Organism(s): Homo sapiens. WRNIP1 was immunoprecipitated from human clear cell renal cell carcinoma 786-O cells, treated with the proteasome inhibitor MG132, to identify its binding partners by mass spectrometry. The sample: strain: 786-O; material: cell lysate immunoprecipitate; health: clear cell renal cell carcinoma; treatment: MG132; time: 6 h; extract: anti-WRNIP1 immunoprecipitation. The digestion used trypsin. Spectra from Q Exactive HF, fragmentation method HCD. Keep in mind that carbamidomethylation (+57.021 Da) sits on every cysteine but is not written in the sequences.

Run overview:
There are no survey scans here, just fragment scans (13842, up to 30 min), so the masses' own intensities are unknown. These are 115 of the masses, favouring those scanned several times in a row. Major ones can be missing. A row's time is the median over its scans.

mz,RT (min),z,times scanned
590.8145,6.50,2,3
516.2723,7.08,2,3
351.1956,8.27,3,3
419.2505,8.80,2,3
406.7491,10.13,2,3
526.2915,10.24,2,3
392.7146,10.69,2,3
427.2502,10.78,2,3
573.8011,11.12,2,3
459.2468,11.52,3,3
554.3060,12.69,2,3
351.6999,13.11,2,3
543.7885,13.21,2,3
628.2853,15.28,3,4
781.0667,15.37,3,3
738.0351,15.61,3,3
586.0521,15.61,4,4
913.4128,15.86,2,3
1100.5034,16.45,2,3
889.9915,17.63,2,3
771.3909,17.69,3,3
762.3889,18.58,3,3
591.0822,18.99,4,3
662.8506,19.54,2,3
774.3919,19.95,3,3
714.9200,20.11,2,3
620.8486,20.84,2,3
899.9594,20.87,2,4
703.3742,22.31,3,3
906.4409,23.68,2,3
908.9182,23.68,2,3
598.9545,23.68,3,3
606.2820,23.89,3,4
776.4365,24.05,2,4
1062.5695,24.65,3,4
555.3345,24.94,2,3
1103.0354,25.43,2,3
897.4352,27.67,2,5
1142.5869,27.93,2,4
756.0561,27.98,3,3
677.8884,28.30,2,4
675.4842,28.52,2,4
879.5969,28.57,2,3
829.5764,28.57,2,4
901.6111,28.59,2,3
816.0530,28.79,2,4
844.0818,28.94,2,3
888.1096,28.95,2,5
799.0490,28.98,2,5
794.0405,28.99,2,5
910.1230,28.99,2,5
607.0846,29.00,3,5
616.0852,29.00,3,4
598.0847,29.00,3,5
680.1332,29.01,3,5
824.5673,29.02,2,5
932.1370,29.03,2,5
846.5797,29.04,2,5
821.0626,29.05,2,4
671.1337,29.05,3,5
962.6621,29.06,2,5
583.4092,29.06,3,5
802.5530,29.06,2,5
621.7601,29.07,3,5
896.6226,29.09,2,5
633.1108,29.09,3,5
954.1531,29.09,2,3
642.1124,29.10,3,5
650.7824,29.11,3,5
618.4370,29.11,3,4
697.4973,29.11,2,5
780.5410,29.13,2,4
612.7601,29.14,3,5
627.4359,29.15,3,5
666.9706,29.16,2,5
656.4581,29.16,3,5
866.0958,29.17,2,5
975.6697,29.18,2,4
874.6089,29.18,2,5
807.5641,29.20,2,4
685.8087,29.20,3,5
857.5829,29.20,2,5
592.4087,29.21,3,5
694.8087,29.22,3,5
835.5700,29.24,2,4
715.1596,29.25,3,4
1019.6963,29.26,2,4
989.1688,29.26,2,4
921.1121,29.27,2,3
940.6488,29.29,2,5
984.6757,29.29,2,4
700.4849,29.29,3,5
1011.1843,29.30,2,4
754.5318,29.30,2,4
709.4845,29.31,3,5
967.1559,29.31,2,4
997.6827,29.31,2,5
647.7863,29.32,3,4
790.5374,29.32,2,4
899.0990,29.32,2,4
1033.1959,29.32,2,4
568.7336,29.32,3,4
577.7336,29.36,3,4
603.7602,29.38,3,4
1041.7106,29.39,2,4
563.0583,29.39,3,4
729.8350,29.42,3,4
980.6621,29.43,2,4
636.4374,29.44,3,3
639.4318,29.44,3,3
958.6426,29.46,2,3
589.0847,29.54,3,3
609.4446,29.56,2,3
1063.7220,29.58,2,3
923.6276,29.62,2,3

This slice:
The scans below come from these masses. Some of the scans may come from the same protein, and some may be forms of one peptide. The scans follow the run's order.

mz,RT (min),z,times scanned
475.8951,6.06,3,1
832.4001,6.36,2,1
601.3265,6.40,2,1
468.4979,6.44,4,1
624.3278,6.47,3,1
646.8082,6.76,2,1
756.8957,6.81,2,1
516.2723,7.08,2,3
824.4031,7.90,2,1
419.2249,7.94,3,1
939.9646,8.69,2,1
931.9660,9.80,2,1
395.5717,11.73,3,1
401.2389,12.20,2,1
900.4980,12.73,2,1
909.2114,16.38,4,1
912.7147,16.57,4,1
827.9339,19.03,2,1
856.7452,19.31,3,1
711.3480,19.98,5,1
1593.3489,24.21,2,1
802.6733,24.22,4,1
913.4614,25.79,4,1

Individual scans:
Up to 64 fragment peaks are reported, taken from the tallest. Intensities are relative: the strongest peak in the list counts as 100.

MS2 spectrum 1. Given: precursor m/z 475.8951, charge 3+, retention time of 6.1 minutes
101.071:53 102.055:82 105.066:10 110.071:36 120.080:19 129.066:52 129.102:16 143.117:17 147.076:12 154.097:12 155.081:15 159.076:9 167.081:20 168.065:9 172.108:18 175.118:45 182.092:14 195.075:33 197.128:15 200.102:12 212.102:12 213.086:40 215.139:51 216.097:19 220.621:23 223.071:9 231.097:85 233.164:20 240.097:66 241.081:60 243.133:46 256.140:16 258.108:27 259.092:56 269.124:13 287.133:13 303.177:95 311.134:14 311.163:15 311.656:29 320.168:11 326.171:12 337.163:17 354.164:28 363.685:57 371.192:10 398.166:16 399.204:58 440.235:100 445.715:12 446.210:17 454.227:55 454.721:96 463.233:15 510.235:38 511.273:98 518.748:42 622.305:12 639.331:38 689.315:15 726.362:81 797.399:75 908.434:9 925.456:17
Best hit: EELEQASQAHGAR - almost certain, 99%
Fragment matches:
* 101.071 = Imm-Q
* 102.055 = a1
* 110.071 = Imm-H
* 129.066 = internal GA
* 159.076 = internal AS
* 172.108 = internal QA-CO
* 175.118 = y1
* 200.102 = internal QA
* 215.139 = internal EL-CO
* 216.097 = internal SQ
* 220.621 = y4^2+
* 231.097 = a2
* 240.097 = internal EQ-H2O
* 241.081 = b2-H2O
* 243.133 = internal EL
* 256.140 = y5^2+
* 258.108 = internal EQ
* 259.092 = b2
* 269.124 = internal QAS-H2O
* 287.133 = internal QAS
* 303.177 = y3
* 311.656 = y6-NH3^2+
* 320.168 = y6^2+
* 337.163 = internal QAH
* 354.164 = b3-H2O
* 363.685 = y7^2+
* 371.192 = internal LEQ
* 399.204 = y8^2+
* 440.235 = y4
* 454.227 = y9-H2O^2+
* 454.721 = y9-NH3^2+
* 463.233 = y9^2+
* 511.273 = y5
* 518.748 = y10-H2O^2+
* 622.305 = y6-NH3
* 639.331 = y6
* 726.362 = y7
* 797.399 = y8
* 908.434 = y9-NH3
* 925.456 = y9

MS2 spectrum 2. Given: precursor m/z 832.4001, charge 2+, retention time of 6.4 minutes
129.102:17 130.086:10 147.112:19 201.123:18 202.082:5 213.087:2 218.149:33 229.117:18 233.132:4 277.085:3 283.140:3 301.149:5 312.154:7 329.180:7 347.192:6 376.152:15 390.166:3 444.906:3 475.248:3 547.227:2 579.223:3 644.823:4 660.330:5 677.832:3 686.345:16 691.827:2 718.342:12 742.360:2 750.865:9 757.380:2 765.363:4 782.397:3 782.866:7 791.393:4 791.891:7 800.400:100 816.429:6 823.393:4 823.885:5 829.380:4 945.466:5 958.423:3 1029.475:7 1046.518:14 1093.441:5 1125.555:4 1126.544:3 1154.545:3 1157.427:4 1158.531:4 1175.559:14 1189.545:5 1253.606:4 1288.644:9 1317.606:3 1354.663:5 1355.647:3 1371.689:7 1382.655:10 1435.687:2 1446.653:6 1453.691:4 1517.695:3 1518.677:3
Best hit: VEM[+15.9949]LETERGQQEAK - almost certain, 99%
Fragment matches:
* 129.102 = y1-H2O
* 130.086 = y1-NH3
* 147.112 = y1
* 201.123 = a2
* 218.149 = y2
* 229.117 = b2
* 277.085 = internal EM[+15.9949]
* 312.154 = b3-CH4SO
* 329.180 = y3-H2O
* 347.192 = y3
* 376.152 = b3
* 390.166 = internal EM[+15.9949]L
* 475.248 = y4
* 644.823 = y11^2+
* 660.330 = y6
* 686.345 = y12-CH4SO^2+
* 718.342 = y12^2+
* 750.865 = y13-CH4SO^2+
* 782.866 = y13^2+
* 800.400 = precursor-CH4SO^2+
* 816.429 = y7
* 823.393 = precursor-H2O^2+
* 823.885 = precursor-NH3^2+
* 945.466 = y8
* 1046.518 = y9
* 1125.555 = b10-CH4SO
* 1158.531 = y10-NH3
* 1175.559 = y10
* 1189.545 = b10
* 1253.606 = b11-CH4SO
* 1288.644 = y11
* 1317.606 = b11
* 1371.689 = y12-CH4SO
* 1382.655 = b12-CH4SO
* 1435.687 = y12
* 1446.653 = b12
* 1453.691 = b13-CH4SO
* 1517.695 = b13

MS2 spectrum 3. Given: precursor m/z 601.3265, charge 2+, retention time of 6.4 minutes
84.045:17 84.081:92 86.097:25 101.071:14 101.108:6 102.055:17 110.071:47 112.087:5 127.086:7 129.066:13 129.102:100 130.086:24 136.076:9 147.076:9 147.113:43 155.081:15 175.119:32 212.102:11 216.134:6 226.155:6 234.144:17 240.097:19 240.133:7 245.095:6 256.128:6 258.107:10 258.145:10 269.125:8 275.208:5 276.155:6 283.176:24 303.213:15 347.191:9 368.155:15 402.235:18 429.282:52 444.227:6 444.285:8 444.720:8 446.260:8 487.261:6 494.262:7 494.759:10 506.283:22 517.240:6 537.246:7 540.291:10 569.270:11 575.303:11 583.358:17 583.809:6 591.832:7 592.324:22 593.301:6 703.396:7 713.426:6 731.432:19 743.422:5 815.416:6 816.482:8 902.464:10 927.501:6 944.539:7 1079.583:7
Best hit: EQQLKEVAEK - almost certain, 99%
Fragment matches:
* 84.045 = Imm-E-H2O
* 84.081 = Imm-K-NH3
* 86.097 = Imm-L/I
* 101.071 = Imm-Q
* 101.108 = Imm-K
* 102.055 = a1
* 129.102 = y1-H2O
* 130.086 = y1-NH3
* 147.113 = y1
* 240.097 = b2-H2O
* 258.107 = b2
* 258.145 = y2-H2O
* 276.155 = y2
* 347.191 = y3
* 368.155 = b3-H2O
* 446.260 = y4
* 575.303 = y5
* 592.324 = precursor-H2O^2+
* 703.396 = y6
* 816.482 = y7
* 944.539 = y8

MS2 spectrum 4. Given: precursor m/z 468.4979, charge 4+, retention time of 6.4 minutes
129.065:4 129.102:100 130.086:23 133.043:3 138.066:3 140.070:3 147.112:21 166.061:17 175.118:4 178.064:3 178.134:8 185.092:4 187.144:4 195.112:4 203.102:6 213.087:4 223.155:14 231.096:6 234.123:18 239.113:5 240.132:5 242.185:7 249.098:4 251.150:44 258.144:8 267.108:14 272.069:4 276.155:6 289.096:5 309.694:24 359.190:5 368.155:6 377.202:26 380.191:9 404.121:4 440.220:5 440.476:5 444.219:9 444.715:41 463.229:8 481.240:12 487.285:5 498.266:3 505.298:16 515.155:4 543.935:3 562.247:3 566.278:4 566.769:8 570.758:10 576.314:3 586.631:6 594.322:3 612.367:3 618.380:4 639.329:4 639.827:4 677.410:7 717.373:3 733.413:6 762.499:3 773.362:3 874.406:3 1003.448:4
Best hit: LHETLKQCQDLKTEK - almost certain, 99%
Fragment matches:
* 129.102 = y1-H2O
* 130.086 = y1-NH3
* 133.043 = Imm-C(cam)
* 147.112 = y1
* 203.102 = internal ET-CO
* 213.087 = internal ET-H2O
* 223.155 = a2
* 231.096 = internal ET
* 239.113 = internal HE-CO
* 242.185 = internal LK
* 249.098 = internal HE-H2O
* 251.150 = b2
* 258.144 = y2-H2O
* 267.108 = internal HE
* 276.155 = y2
* 289.096 = internal QC
* 309.694 = y5^2+
* 359.190 = y3-H2O
* 368.155 = internal HET
* 377.202 = y3
* 380.191 = b3
* 404.121 = internal CQD
* 463.229 = b4-H2O
* 481.240 = b4
* 487.285 = y4-H2O
* 505.298 = y4
* 566.278 = y9-H2O^2+
* 566.769 = y9-NH3^2+
* 576.314 = b5-H2O
* 586.631 = y14^3+
* 594.322 = b5
* 618.380 = y5
* 639.329 = y10^2+
* 639.827 = y10^2+ iso1
* 733.413 = y6

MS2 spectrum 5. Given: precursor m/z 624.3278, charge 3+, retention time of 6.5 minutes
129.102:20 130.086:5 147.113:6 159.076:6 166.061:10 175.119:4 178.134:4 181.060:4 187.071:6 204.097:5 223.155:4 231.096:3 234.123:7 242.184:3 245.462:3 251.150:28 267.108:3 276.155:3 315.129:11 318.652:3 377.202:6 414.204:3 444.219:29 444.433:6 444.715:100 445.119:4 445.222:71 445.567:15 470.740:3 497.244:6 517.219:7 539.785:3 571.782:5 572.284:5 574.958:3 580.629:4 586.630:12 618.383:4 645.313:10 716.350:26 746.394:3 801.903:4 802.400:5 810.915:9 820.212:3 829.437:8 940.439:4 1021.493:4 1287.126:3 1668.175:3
The same neutral mass as scan 4, at another charge and at about the same time. Shared peaks include that scan's b2, y1, y2, y3, y5 and y14^3+.
Best hit: LHETLKQCQDLKTEK - almost certain, 99%
Fragment matches:
* 129.102 = y1-H2O
* 130.086 = y1-NH3
* 147.113 = y1
* 223.155 = a2
* 251.150 = b2
* 276.155 = y2
* 377.202 = y3
* 497.244 = b8-NH3^2+
* 586.630 = y14^3+
* 618.383 = y5
* 746.394 = y12^2+
* 801.903 = y13-H2O^2+
* 802.400 = y13-NH3^2+
* 810.915 = y13^2+
* 1021.493 = y8

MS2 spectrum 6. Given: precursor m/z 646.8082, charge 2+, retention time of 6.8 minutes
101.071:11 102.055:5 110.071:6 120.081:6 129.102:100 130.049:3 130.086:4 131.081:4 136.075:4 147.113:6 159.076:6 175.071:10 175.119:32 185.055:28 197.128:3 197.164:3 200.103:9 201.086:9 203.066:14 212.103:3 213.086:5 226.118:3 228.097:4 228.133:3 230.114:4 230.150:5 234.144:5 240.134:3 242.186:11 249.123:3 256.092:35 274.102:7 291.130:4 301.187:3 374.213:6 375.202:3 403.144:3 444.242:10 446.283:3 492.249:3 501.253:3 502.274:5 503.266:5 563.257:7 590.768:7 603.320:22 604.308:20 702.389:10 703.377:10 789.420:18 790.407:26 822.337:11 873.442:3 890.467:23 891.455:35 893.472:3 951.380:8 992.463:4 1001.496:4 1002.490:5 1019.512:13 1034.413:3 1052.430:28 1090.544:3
Best hit: DSAQ[+0.9840]TSVTQAQR - highly likely, 95%
Fragment matches:
* 101.071 = Imm-Q
* 175.071 = a2
* 175.119 = y1
* 185.055 = b2-H2O
* 203.066 = b2
* 256.092 = b3-H2O
* 274.102 = b3
* 374.213 = y3
* 403.144 = b4
* 501.253 = y9-H2O^2+
* 502.274 = y4
* 603.320 = y5
* 702.389 = y6
* 789.420 = y7
* 873.442 = y8-NH3
* 890.467 = y8
* 1001.496 = y9-H2O
* 1002.490 = y9-NH3
* 1019.512 = y9
* 1090.544 = y10

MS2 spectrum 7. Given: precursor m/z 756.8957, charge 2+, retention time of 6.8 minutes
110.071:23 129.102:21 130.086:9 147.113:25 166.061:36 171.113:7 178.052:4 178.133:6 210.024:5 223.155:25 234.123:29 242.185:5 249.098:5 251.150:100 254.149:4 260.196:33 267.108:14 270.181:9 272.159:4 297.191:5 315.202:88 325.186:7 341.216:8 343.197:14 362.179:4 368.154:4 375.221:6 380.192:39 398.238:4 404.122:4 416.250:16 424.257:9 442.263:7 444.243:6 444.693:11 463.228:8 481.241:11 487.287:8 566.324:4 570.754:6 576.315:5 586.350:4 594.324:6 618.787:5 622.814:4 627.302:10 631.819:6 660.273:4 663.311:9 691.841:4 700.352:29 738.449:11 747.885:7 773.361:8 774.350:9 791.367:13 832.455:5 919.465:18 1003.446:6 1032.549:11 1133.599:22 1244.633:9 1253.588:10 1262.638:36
Compared with scan 5, the neutral mass is about 358.18 Da lighter. The peaks in common include that scan's b2 and y1. Shifted by that mass, divided by the ion's charge: that scan's y5 to 260.196 (y2 here), y8 to 663.311 (y5 here), y13^2+ to 631.819 (y10^2+ here).
Best hit: LHETLKQCQDLK - almost certain, 99%
Fragment matches:
* 110.071 = Imm-H
* 129.102 = y1-H2O
* 130.086 = y1-NH3
* 147.113 = y1
* 223.155 = a2
* 242.185 = y2-H2O
* 249.098 = internal HE-H2O
* 251.150 = b2
* 260.196 = y2
* 267.108 = internal HE
* 362.179 = b3-H2O
* 368.154 = internal HET
* 375.221 = y3
* 380.192 = b3
* 404.122 = internal CQD
* 463.228 = b4-H2O
* 481.241 = b4
* 576.315 = b5-H2O
* 594.324 = b5
* 618.787 = b10-NH3^2+
* 622.814 = y10-H2O^2+
* 627.302 = b10^2+
* 631.819 = y10^2+
* 663.311 = y5
* 691.841 = y11-NH3^2+
* 700.352 = y11^2+
* 747.885 = precursor-H2O^2+
* 773.361 = y6-H2O
* 774.350 = y6-NH3
* 791.367 = y6
* 919.465 = y7
* 1032.549 = y8
* 1133.599 = y9
* 1244.633 = y10-H2O
* 1253.588 = b10
* 1262.638 = y10

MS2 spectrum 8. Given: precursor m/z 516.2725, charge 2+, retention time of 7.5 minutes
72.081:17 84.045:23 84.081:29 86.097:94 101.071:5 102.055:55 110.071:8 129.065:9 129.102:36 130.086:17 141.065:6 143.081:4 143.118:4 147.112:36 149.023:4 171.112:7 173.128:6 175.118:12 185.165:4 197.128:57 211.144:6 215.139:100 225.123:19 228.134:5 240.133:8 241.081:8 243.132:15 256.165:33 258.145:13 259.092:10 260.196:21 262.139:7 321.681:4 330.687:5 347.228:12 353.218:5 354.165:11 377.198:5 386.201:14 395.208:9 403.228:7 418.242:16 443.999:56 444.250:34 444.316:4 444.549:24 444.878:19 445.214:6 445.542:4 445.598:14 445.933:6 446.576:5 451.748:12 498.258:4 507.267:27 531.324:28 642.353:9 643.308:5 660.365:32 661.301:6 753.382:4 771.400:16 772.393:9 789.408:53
Best hit: ELEELRDK - almost certain, 99%
Fragment matches:
* 84.045 = Imm-E-H2O
* 84.081 = Imm-K-NH3
* 86.097 = Imm-L/I
* 102.055 = a1
* 129.102 = y1-H2O
* 130.086 = y1-NH3
* 147.112 = y1
* 215.139 = a2
* 225.123 = b2-H2O
* 241.081 = internal EE-H2O
* 243.132 = b2
* 259.092 = internal EE
* 262.139 = y2
* 321.681 = y5-H2O^2+
* 330.687 = y5^2+
* 354.165 = b3-H2O
* 386.201 = y6-H2O^2+
* 395.208 = y6^2+
* 418.242 = y3
* 451.748 = y7^2+
* 507.267 = precursor-H2O^2+
* 531.324 = y4
* 642.353 = y5-H2O
* 660.365 = y5
* 753.382 = b6-NH3
* 771.400 = y6-H2O
* 789.408 = y6

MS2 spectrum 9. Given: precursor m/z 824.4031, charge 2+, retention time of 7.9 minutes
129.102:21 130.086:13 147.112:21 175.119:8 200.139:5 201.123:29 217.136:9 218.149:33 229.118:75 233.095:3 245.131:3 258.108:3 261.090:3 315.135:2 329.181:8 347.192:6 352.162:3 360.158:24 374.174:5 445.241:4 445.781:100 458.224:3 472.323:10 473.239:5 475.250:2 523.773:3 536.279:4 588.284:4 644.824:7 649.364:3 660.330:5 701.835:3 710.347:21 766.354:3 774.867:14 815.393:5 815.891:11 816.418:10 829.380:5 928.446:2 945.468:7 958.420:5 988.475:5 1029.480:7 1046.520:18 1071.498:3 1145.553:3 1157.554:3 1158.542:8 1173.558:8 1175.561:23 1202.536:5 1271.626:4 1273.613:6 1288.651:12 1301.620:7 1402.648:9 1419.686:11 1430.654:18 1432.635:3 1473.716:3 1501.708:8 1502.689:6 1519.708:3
Against scan 2, the neutral mass is about 15.99 Da lighter. Recurring here: scan 2's y3, y4, y6, y8, y9, y10, y11 and y11^2+. Shifted by that mass: that scan's b3 to 360.158, b10 to 1173.558, b11 to 1301.620, b12 to 1430.654, b13 to 1501.708.
Best hit: VEMLETERGQQEAK - almost certain, 99%
Fragment matches:
* 129.102 = y1-H2O
* 130.086 = y1-NH3
* 147.112 = y1
* 200.139 = y2-H2O
* 201.123 = a2
* 217.136 = internal ML-CO
* 218.149 = y2
* 229.118 = b2
* 233.095 = internal EM-CO
* 245.131 = internal ML
* 258.108 = internal QE
* 261.090 = internal EM
* 329.181 = y3-H2O
* 347.192 = y3
* 360.158 = b3
* 374.174 = internal EML
* 458.224 = y4-NH3
* 473.239 = b4
* 475.250 = y4
* 588.284 = y10^2+
* 644.824 = y11^2+
* 660.330 = y6
* 701.835 = y12-NH3^2+
* 710.347 = y12^2+
* 766.354 = y13-NH3^2+
* 774.867 = y13^2+
* 815.393 = precursor-H2O^2+
* 815.891 = precursor-NH3^2+
* 928.446 = y8-NH3
* 945.468 = y8
* 988.475 = b8
* 1046.520 = y9
* 1145.553 = a10
* 1157.554 = y10-H2O
* 1158.542 = y10-NH3
* 1173.558 = b10
* 1175.561 = y10
* 1271.626 = y11-NH3
* 1273.613 = a11
* 1288.651 = y11
* 1301.620 = b11
* 1402.648 = y12-NH3
* 1419.686 = y12
* 1430.654 = b12
* 1501.708 = b13

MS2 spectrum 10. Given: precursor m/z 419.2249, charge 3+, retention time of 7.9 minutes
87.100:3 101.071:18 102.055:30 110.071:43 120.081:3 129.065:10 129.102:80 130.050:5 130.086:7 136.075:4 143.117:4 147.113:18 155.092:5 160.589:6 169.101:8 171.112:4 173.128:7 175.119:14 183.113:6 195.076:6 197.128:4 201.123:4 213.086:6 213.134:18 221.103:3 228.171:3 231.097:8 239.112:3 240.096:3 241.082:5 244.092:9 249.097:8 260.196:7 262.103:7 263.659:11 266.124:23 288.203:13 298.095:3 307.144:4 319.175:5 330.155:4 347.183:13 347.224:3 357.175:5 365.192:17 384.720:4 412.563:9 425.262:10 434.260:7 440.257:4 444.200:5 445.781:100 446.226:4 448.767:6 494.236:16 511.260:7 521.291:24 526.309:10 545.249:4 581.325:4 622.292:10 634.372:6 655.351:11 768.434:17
Best hit: HQVEQLSSSLK - almost certain, 99%
Fragment matches:
* 101.071 = Imm-Q
* 102.055 = Imm-E
* 110.071 = Imm-H
* 129.102 = y1-H2O
* 130.086 = y1-NH3
* 147.113 = y1
* 244.092 = internal SSS-H2O
* 249.097 = b2-NH3
* 260.196 = y2
* 262.103 = internal SSS
* 266.124 = b2
* 347.183 = b3-H2O
* 347.224 = y3
* 357.175 = internal QVE
* 365.192 = b3
* 434.260 = y4
* 494.236 = b4
* 521.291 = y5
* 622.292 = b5
* 634.372 = y6
Likely co-fragmented peptide: EEVKLETHIR, charge 3, m/z 418.57; its peaks: y1 175.119, y2 288.203, y3 425.262, y4 526.309, y5 655.351, y6 768.434

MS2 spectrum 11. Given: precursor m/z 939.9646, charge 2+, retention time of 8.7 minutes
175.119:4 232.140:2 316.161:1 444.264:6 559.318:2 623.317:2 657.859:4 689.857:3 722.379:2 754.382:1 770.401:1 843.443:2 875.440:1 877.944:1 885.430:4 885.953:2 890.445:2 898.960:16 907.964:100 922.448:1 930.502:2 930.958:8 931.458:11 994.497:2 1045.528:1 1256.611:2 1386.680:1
Relative to scan 8, this peptide measures about 847.38 Da heavier. Moved by the same mass, divided by the ion's charge: scan 8's y1 to 994.497 (y8 here), y5^2+ to 754.382 (y12^2+ here), y7^2+ to 875.440 (y14^2+ here).
Best hit: ELEELRDKNESLTM[+15.9949]R - almost certain, 99%
Fragment matches:
* 175.119 = y1
* 559.318 = y5-CH4SO
* 623.317 = y5
* 657.859 = y11-CH4SO^2+
* 689.857 = y11^2+
* 722.379 = y12-CH4SO^2+
* 754.382 = y12^2+
* 770.401 = b6
* 843.443 = y14-CH4SO^2+
* 875.440 = y14^2+
* 885.430 = b7
* 907.964 = precursor-CH4SO^2+
* 930.502 = y8-CH4SO
* 930.958 = precursor-H2O^2+
* 931.458 = precursor-NH3^2+
* 994.497 = y8
* 1045.528 = y9-CH4SO
* 1256.611 = b10

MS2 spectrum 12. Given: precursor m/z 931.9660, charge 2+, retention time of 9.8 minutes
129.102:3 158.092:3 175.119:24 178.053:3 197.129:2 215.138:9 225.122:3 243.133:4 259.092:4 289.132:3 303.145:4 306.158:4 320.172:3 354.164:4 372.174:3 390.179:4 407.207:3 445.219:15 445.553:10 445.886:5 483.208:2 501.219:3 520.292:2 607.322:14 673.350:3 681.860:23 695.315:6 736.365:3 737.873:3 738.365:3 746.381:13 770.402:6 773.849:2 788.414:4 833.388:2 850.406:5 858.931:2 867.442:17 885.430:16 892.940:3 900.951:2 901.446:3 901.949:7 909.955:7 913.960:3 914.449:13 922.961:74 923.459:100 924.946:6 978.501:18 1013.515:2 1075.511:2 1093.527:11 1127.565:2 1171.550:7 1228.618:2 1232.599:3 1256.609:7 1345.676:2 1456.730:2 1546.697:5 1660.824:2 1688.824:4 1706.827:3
Against scan 11, this peptide measures about 16.00 Da lighter. The peaks in common include that scan's b6, b7, b10 and y1. Moved by the same mass, divided by the ion's charge: that scan's y5 to 607.322, y8 to 978.501, y11^2+ to 681.860, y12^2+ to 746.381, y14^2+ to 867.442.
Best hit: ELEELRDKNESLTMR - almost certain, 99%
Fragment matches:
* 158.092 = y1-NH3
* 175.119 = y1
* 215.138 = a2
* 225.122 = b2-H2O
* 243.133 = b2
* 259.092 = internal EE
* 289.132 = y2-NH3
* 306.158 = y2
* 354.164 = b3-H2O
* 372.174 = b3
* 390.179 = y3-NH3
* 407.207 = y3
* 483.208 = b4-H2O
* 501.219 = b4
* 520.292 = y4
* 607.322 = y5
* 673.350 = y11-NH3^2+
* 681.860 = y11^2+
* 736.365 = y6
* 737.873 = y12-NH3^2+
* 746.381 = y12^2+
* 770.402 = b6
* 833.388 = y7-NH3
* 850.406 = y7
* 858.931 = y14-NH3^2+
* 867.442 = y14^2+
* 885.430 = b7
* 922.961 = precursor-H2O^2+
* 923.459 = precursor-NH3^2+
* 978.501 = y8
* 1013.515 = b8
* 1075.511 = y9-H2O
* 1093.527 = y9
* 1127.565 = b9
* 1228.618 = a10
* 1232.599 = y10-NH3
* 1256.609 = b10
* 1345.676 = y11-NH3
* 1456.730 = b12
* 1660.824 = a14
* 1688.824 = b14

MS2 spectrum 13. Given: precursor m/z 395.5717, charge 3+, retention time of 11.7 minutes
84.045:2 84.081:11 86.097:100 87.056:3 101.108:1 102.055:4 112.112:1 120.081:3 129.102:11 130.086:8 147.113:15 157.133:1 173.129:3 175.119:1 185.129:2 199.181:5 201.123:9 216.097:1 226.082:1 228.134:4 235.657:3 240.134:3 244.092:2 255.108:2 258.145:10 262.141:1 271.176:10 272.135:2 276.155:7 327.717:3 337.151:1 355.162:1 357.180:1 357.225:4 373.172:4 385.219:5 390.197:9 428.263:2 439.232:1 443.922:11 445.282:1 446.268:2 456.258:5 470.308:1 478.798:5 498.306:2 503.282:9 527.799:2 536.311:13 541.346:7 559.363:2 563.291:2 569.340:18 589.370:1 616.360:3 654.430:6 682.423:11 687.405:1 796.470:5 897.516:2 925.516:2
Best hit: IDRLALLNEK - almost certain, 99%
Fragment matches:
* 84.045 = Imm-E-H2O
* 84.081 = Imm-K-NH3
* 86.097 = Imm-L/I
* 87.056 = Imm-N
* 101.108 = Imm-K
* 102.055 = Imm-E
* 129.102 = y1-H2O
* 130.086 = y1-NH3
* 147.113 = y1
* 157.133 = internal LA-CO
* 185.129 = internal LA
* 201.123 = a2
* 216.097 = internal NE-CO
* 226.082 = internal NE-H2O
* 228.134 = internal LN
* 244.092 = internal NE
* 258.145 = y2-H2O
* 272.135 = internal DR
* 276.155 = y2
* 357.225 = a3
* 373.172 = y3-NH3
* 385.219 = b3
* 390.197 = y3
* 456.258 = internal DRLA
* 470.308 = a4
* 478.798 = y8^2+
* 498.306 = b4
* 503.282 = y4
* 527.799 = y9-NH3^2+
* 536.311 = y9^2+
* 541.346 = a5
* 569.340 = b5
* 616.360 = y5
* 654.430 = a6
* 682.423 = b6
* 687.405 = y6

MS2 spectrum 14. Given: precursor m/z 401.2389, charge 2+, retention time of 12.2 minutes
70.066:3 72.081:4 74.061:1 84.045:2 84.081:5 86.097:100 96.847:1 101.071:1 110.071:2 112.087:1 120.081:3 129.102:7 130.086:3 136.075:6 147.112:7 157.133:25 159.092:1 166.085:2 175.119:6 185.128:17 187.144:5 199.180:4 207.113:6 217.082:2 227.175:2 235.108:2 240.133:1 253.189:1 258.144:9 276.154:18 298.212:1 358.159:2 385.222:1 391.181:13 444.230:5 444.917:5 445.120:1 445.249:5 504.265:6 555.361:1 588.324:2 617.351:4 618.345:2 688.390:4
Best hit: LALLN[+0.9840]EK - almost certain, 99%
Fragment matches:
* 84.045 = Imm-E-H2O
* 84.081 = Imm-K-NH3
* 86.097 = Imm-L/I
* 129.102 = y1-H2O
* 130.086 = y1-NH3
* 147.112 = y1
* 157.133 = a2
* 185.128 = b2
* 199.180 = internal LL-CO
* 227.175 = internal LL
* 258.144 = y2-H2O
* 276.154 = y2
* 298.212 = b3
* 358.159 = internal LN[+0.9840]E
* 391.181 = y3
* 504.265 = y4
* 617.351 = y5
* 688.390 = y6

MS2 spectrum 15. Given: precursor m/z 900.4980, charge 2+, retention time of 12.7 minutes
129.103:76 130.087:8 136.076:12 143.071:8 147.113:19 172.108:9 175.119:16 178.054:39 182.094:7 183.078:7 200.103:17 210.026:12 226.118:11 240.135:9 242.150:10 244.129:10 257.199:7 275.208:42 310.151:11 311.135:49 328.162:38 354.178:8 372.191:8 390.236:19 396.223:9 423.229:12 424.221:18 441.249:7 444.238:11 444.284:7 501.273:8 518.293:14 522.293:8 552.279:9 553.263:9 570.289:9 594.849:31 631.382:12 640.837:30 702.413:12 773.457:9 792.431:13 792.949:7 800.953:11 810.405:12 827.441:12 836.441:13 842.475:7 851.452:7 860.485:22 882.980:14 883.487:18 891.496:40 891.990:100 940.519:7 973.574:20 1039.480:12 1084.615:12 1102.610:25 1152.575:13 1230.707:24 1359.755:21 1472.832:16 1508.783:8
Best hit: QAQLEKELSAALQDKK - almost certain, 99%
Fragment matches:
* 129.103 = y1-H2O
* 130.087 = y1-NH3
* 147.113 = y1
* 172.108 = a2
* 182.094 = b2-H2O
* 183.078 = b2-NH3
* 200.103 = b2
* 242.150 = internal QL
* 244.129 = internal DK
* 257.199 = y2-H2O
* 275.208 = y2
* 310.151 = b3-H2O
* 311.135 = b3-NH3
* 328.162 = b3
* 372.191 = internal QDK
* 390.236 = y3
* 423.229 = b4-H2O
* 424.221 = b4-NH3
* 441.249 = b4
* 501.273 = y4-NH3
* 518.293 = y4
* 552.279 = b5-H2O
* 553.263 = b5-NH3
* 570.289 = b5
* 631.382 = y5
* 702.413 = y6
* 773.457 = y7
* 792.431 = y14-NH3^2+
* 800.953 = y14^2+
* 810.405 = b7-NH3
* 827.441 = b7
* 842.475 = y8-H2O
* 860.485 = y8
* 891.496 = precursor-H2O^2+
* 891.990 = precursor-NH3^2+
* 940.519 = b8
* 973.574 = y9
* 1084.615 = y10-H2O
* 1102.610 = y10
* 1152.575 = b11-NH3
* 1230.707 = y11
* 1359.755 = y12
* 1472.832 = y13
* 1508.783 = b14-NH3

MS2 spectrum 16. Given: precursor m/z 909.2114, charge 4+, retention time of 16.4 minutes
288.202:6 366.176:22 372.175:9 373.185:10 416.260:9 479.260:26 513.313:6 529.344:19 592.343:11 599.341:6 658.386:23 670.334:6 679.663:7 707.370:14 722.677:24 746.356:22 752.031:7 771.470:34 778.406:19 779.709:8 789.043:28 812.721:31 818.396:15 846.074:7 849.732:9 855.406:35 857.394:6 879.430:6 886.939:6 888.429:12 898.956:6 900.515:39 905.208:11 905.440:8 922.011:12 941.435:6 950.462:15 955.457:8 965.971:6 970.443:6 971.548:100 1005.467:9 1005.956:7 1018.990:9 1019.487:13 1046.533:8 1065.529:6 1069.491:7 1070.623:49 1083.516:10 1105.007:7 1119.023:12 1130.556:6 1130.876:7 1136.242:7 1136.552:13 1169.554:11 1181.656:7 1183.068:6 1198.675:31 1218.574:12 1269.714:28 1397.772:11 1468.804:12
Best hit: KVEELQACVETARQEQHEAQAQVAELELQLR - almost certain, 99%
Fragment matches:
* 288.202 = y2
* 372.175 = internal EEL
* 416.260 = y3
* 529.344 = y4
* 599.341 = b5
* 658.386 = y5
* 679.663 = b17^3+
* 722.677 = b18^3+
* 746.356 = b19^3+
* 771.470 = y6
* 789.043 = b20^3+
* 812.721 = b21^3+
* 855.406 = b22^3+
* 888.429 = b23^3+
* 900.515 = y7
* 941.435 = b8-NH3
* 950.462 = b16^2+
* 971.548 = y8
* 1018.990 = b17^2+
* 1019.487 = b17^2+ iso1
* 1070.623 = y9
* 1083.516 = b18^2+
* 1119.023 = b19^2+
* 1169.554 = b10-NH3
* 1181.656 = y10-NH3
* 1183.068 = b20^2+
* 1198.675 = y10
* 1218.574 = b21^2+
* 1269.714 = y11
* 1397.772 = y12
* 1468.804 = y13

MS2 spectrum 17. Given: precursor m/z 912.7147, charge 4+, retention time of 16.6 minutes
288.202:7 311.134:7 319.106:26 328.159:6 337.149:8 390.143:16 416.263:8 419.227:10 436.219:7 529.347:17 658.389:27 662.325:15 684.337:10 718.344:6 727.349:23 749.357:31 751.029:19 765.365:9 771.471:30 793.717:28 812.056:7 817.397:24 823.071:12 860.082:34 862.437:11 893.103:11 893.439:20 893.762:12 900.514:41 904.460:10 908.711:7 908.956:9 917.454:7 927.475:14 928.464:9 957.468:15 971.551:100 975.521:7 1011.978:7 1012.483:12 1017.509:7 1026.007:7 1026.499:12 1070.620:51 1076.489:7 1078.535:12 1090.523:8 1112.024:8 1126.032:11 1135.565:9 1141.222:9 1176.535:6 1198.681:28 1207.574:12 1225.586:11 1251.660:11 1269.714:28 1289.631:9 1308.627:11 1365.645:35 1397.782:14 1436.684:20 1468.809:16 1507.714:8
Best hit: KVEELQACVETAR[+14.0157]QEQHEAQAQVAELELQLR - less likely, 20%; else K[+14.0157]VEELQACVETARQEQHEAQAQVAELELQLR - less likely, 20%; else KVE[+14.0157]ELQACVETARQEQHEAQAQVAELELQLR - less likely, 10%; else KVEE[+14.0157]LQACVETARQEQHEAQAQVAELELQLR - less likely, 10%
These differ only in where the modification sits.
Fragment matches (top candidate):
* 288.202 = y2
* 328.159 = internal QAQ
* 416.263 = y3
* 529.347 = y4
* 658.389 = y5
* 684.337 = b17^3+
* 727.349 = b18^3+
* 751.029 = b19^3+
* 771.471 = y6
* 793.717 = b20^3+
* 817.397 = b21^3+
* 860.082 = b22^3+
* 893.103 = b23^3+
* 893.439 = b15^2+
* 900.514 = y7
* 957.468 = b16^2+
* 971.551 = y8
* 1026.007 = b17^2+
* 1070.620 = y9
* 1090.523 = b18^2+
* 1126.032 = b19^2+
* 1198.681 = y10
* 1225.586 = b21^2+
* 1269.714 = y11
* 1289.631 = b22^2+
* 1397.782 = y12
* 1468.809 = y13

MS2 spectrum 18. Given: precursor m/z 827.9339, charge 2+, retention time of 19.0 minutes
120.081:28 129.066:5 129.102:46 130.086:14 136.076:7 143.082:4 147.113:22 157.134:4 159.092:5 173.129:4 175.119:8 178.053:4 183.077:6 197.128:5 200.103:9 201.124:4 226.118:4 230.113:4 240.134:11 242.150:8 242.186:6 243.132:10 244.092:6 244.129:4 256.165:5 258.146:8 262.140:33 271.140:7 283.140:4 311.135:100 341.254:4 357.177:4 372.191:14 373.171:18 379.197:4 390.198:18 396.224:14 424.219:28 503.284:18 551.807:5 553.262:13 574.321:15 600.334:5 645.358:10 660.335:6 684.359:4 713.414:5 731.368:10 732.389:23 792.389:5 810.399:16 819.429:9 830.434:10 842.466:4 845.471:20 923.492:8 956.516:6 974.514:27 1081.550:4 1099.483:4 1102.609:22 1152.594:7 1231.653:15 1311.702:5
Best hit: [-17.0265]-QAQLEKELSAALQDK - almost certain, 99%
Fragment matches:
* 129.102 = y1-H2O
* 130.086 = y1-NH3
* 143.082 = internal AA
* 147.113 = y1
* 173.129 = internal LS-CO
* 183.077 = b2
* 200.103 = internal AQ
* 201.124 = internal LS
* 230.113 = internal SAA
* 240.134 = internal EK-H2O
* 242.150 = internal QL
* 243.132 = internal LE
* 244.092 = internal QD
* 244.129 = y2-H2O
* 256.165 = internal AAL
* 258.146 = internal EK
* 262.140 = y2
* 283.140 = a3
* 311.135 = b3
* 357.177 = internal LQD
* 372.191 = y3-H2O
* 373.171 = y3-NH3
* 390.198 = y3
* 396.224 = a4
* 424.219 = b4
* 503.284 = y4
* 551.807 = y10^2+
* 553.262 = b5
* 574.321 = y5
* 645.358 = y6
* 732.389 = y7
* 792.389 = b7-H2O
* 810.399 = b7
* 819.429 = precursor-NH3^2+
* 845.471 = y8
* 974.514 = y9
* 1081.550 = b10
* 1102.609 = y10
* 1152.594 = b11
* 1231.653 = y11

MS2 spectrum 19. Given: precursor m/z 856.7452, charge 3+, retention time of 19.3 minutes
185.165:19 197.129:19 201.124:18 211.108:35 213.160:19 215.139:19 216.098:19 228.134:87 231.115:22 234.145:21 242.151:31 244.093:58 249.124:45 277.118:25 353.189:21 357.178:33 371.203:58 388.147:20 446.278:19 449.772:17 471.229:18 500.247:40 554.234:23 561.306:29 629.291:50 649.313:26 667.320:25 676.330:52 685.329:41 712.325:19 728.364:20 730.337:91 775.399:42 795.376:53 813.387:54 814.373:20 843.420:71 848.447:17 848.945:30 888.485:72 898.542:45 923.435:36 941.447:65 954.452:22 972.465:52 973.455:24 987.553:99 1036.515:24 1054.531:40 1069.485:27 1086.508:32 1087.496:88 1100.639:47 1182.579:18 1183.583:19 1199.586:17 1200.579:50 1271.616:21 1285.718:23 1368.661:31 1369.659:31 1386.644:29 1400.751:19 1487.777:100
Best hit: EFASHLQQLQDALN[+0.9840]ELTEEHSK - highly likely, 95%
Fragment matches:
* 197.129 = internal LT-H2O
* 215.139 = internal LT
* 216.098 = internal QD-CO
* 234.145 = y2
* 242.151 = internal LQ
* 244.093 = internal QD
* 249.124 = a2
* 277.118 = b2
* 353.189 = y3-H2O
* 357.178 = internal LQD
* 371.203 = y3
* 471.229 = b8^2+
* 500.247 = y4
* 554.234 = b5-H2O
* 629.291 = y5
* 649.313 = b11^2+
* 667.320 = b6-H2O
* 685.329 = b6
* 712.325 = y6-H2O
* 730.337 = y6
* 795.376 = b7-H2O
* 813.387 = b7
* 843.420 = y7
* 923.435 = b8-H2O
* 941.447 = b8
* 954.452 = y8-H2O
* 972.465 = y8
* 1036.515 = b9-H2O
* 1054.531 = b9
* 1069.485 = y9-H2O
* 1087.496 = y9
* 1182.579 = b10
* 1183.583 = b10 iso1
* 1200.579 = y10
* 1271.616 = y11
* 1368.661 = b12
* 1369.659 = b12 iso1
* 1386.644 = y12

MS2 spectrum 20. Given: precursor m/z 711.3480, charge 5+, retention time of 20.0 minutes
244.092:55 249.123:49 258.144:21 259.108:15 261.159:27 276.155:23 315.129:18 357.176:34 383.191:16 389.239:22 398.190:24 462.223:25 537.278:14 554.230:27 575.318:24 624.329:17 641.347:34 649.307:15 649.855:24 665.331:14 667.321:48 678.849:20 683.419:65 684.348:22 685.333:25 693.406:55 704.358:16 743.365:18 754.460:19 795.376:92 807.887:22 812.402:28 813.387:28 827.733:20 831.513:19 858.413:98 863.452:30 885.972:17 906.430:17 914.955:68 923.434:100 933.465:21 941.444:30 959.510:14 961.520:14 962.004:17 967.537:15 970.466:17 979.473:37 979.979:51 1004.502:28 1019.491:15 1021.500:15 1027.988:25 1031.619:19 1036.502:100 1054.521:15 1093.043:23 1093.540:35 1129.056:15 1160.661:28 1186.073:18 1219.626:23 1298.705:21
Relative to scan 19, this peptide measures about 984.49 Da heavier. Recurring here: scan 19's b6, b7, b8, b9 and b11^2+.
Best hit: EFASHLQQLQDALNELTEEHSKATQEWLEK - almost certain, 99%
Fragment matches:
* 244.092 = internal QD
* 249.123 = a2
* 258.144 = y2-H2O
* 259.108 = b2-H2O
* 276.155 = y2
* 315.129 = internal QDA
* 357.176 = internal LQD
* 389.239 = y3
* 398.190 = b7-H2O^2+
* 462.223 = b8-H2O^2+
* 554.230 = b5-H2O
* 575.318 = y4
* 649.307 = b11^2+
* 667.321 = b6-H2O
* 678.849 = y11^2+
* 685.333 = b6
* 704.358 = y5
* 743.365 = y12^2+
* 795.376 = b7-H2O
* 807.887 = y13^2+
* 813.387 = b7
* 858.413 = y14^2+
* 906.430 = y15-NH3^2+
* 914.955 = y15^2+
* 923.434 = b8-H2O
* 933.465 = y7
* 941.444 = b8
* 970.466 = y16-H2O^2+
* 979.473 = y16^2+
* 979.979 = y16^2+ iso1
* 1004.502 = y8
* 1027.988 = y17-NH3^2+
* 1036.502 = y17^2+
* 1054.521 = b9
* 1093.043 = y18^2+
* 1093.540 = y18^2+ iso1
* 1186.073 = y20^2+
* 1219.626 = y10

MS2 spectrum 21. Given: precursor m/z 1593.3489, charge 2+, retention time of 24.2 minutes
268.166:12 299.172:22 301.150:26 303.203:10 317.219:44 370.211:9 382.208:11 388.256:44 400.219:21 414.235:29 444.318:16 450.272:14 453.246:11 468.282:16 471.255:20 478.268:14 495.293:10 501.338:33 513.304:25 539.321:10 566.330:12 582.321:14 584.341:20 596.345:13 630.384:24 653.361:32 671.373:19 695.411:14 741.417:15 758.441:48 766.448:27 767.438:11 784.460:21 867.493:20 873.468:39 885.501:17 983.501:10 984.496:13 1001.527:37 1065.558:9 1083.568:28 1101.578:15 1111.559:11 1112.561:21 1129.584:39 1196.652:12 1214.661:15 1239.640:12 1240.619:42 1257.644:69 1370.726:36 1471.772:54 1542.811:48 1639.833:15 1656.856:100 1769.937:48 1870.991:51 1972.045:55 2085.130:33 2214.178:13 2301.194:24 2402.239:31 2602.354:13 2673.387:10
Best hit: LTAQVASLTSELTTLNATIQQQDQELAGLK - almost certain, 99%
Fragment matches:
* 268.166 = b3-H2O
* 299.172 = internal AQV
* 301.150 = internal TAQ
* 317.219 = y3
* 370.211 = internal IQQ
* 388.256 = y4
* 400.219 = internal TAQV
* 414.235 = b4
* 471.255 = internal TIQQ
* 495.293 = b5-H2O
* 501.338 = y5
* 513.304 = b5
* 566.330 = b6-H2O
* 584.341 = b6
* 630.384 = y6
* 653.361 = b7-H2O
* 671.373 = b7
* 741.417 = y7-NH3
* 758.441 = y7
* 766.448 = b8-H2O
* 784.460 = b8
* 867.493 = b9-H2O
* 873.468 = y8
* 885.501 = b9
* 984.496 = y9-NH3
* 1001.527 = y9
* 1083.568 = b11-H2O
* 1101.578 = b11
* 1112.561 = y10-NH3
* 1129.584 = y10
* 1196.652 = b12-H2O
* 1214.661 = b12
* 1239.640 = y11-H2O
* 1240.619 = y11-NH3
* 1257.644 = y11
* 1370.726 = y12
* 1471.772 = y13
* 1542.811 = y14
* 1639.833 = y15-NH3
* 1656.856 = y15
* 1769.937 = y16
* 1870.991 = y17
* 1972.045 = y18
* 2085.130 = y19
* 2214.178 = y20
* 2301.194 = y21
* 2402.239 = y22
* 2602.354 = y24
* 2673.387 = y25

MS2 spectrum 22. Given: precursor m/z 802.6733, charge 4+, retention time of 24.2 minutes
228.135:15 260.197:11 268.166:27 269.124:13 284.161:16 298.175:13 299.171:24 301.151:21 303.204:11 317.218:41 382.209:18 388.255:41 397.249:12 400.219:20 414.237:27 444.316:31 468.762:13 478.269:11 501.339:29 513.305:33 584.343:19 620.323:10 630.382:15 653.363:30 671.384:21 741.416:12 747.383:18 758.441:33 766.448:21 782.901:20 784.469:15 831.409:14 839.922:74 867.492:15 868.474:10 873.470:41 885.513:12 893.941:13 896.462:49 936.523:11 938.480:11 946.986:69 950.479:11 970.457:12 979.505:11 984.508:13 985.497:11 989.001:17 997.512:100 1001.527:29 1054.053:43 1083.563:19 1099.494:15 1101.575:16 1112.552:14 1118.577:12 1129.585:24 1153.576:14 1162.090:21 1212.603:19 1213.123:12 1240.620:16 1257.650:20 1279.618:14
Best hit: no confident match

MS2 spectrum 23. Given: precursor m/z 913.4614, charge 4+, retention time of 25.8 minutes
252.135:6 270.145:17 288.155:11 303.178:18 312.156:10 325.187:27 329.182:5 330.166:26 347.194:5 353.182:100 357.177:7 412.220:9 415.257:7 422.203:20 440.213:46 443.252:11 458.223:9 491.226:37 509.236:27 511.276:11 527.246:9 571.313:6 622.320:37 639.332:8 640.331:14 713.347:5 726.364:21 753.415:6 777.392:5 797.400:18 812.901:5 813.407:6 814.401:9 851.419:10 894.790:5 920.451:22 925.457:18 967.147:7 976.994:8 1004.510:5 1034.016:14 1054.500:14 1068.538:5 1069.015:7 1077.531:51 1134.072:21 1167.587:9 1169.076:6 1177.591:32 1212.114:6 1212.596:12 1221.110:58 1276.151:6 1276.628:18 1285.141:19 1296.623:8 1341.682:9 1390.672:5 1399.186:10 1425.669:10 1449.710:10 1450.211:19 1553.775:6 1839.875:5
Relative to scan 1, this peptide measures about 2225.15 Da heavier. Recurring here: scan 1's y3, y5, y6, y7, y8 and y9.
Best hit: [-17.0265]-QQLSSLITDLQSSISNLSQAKEELEQASQAHGAR - almost certain, 99%
Fragment matches:
* 270.145 = internal LSS-H2O
* 288.155 = internal LSS
* 303.178 = y3
* 312.156 = internal ITD-H2O
* 325.187 = a3
* 329.182 = internal QLS
* 330.166 = internal ITD
* 353.182 = b3
* 357.177 = internal DLQ
* 412.220 = a4
* 415.257 = internal SLIT
* 422.203 = b4-H2O
* 440.213 = b4
* 443.252 = internal LITD
* 458.223 = internal TDLQ
* 509.236 = b5-H2O
* 511.276 = y5
* 527.246 = b5
* 622.320 = b6-H2O
* 639.332 = y6
* 640.331 = b6
* 713.347 = y13^2+
* 726.364 = y7
* 753.415 = b7
* 777.392 = y14^2+
* 797.400 = y8
* 812.901 = y15^2+
* 813.407 = y15^2+ iso1
* 814.401 = y23^3+
* 894.790 = y25^3+
* 920.451 = y17^2+
* 925.457 = y9
* 976.994 = y18^2+
* 1004.510 = y28^3+
* 1034.016 = y19^2+
* 1054.500 = y10
* 1068.538 = y20-H2O^2+
* 1069.015 = y20-NH3^2+
* 1077.531 = y20^2+
* 1134.072 = y21^2+
* 1167.587 = y11
* 1169.076 = y22-NH3^2+
* 1177.591 = y22^2+
* 1212.114 = y23-H2O^2+
* 1212.596 = y23-NH3^2+
* 1221.110 = y23^2+
* 1276.628 = y24-NH3^2+
* 1285.141 = y24^2+
* 1296.623 = y12
* 1341.682 = y25^2+
* 1390.672 = y26-NH3^2+
* 1399.186 = y26^2+
* 1425.669 = y13
* 1449.710 = y27^2+
* 1450.211 = y27^2+ iso1
* 1553.775 = y14
* 1839.875 = y17

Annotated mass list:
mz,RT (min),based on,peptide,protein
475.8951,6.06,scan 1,EELEQASQAHGAR,NUMA1
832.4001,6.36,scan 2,VEM[+15.9949]LETERGQQEAK,NUMA1
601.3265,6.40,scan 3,EQQLKEVAEK,NUMA1
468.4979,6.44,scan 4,LHETLKQCQDLKTEK,NUMA1
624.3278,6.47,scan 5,LHETLKQCQDLKTEK,NUMA1
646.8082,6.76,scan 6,DSAQ[+0.9840]TSVTQAQR,NUMA1
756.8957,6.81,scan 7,LHETLKQCQDLK,NUMA1
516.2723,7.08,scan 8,ELEELRDK,NUMA1
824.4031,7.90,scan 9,VEMLETERGQQEAK,NUMA1
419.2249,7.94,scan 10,HQVEQLSSSLK,NUMA1
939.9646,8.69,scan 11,ELEELRDKNESLTM[+15.9949]R,NUMA1
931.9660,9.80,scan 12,ELEELRDKNESLTMR,NUMA1
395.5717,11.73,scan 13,IDRLALLNEK,NUMA1
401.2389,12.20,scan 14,LALLN[+0.9840]EK,NUMA1
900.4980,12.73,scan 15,QAQLEKELSAALQDKK,NUMA1
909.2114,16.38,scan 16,KVEELQACVETARQEQHEAQAQVAELELQLR,NUMA1
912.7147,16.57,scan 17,KVEELQACVETAR[+14.0157]QEQHEAQAQVAELELQLR (only a guess),"NUMA1, if the peptide is right"
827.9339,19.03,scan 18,[-17.0265]-QAQLEKELSAALQDK,NUMA1
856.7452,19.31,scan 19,EFASHLQQLQDALN[+0.9840]ELTEEHSK,NUMA1
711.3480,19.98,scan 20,EFASHLQQLQDALNELTEEHSKATQEWLEK,NUMA1
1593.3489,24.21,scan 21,LTAQVASLTSELTTLNATIQQQDQELAGLK,NUMA1
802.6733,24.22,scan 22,unassigned,-
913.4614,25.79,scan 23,[-17.0265]-QQLSSLITDLQSSISNLSQAKEELEQASQAHGAR,NUMA1

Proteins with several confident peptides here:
- Scans 1, 2, 3, 4, 5, 6, 7, 8, 9, 10, 11, 12, 13, 14, 15, 16, 18, 19, 20, 21 and 23: 18 peptides of Nuclear mitotic apparatus protein 1 (NUMA1, Q14980). These scans cover residues 258-267, 277-306, 329-374, 436-449, 462-525, 551-561, 564-573, 632-643 and 651-681 of its 2115 residues. Scan 17 may belong here too.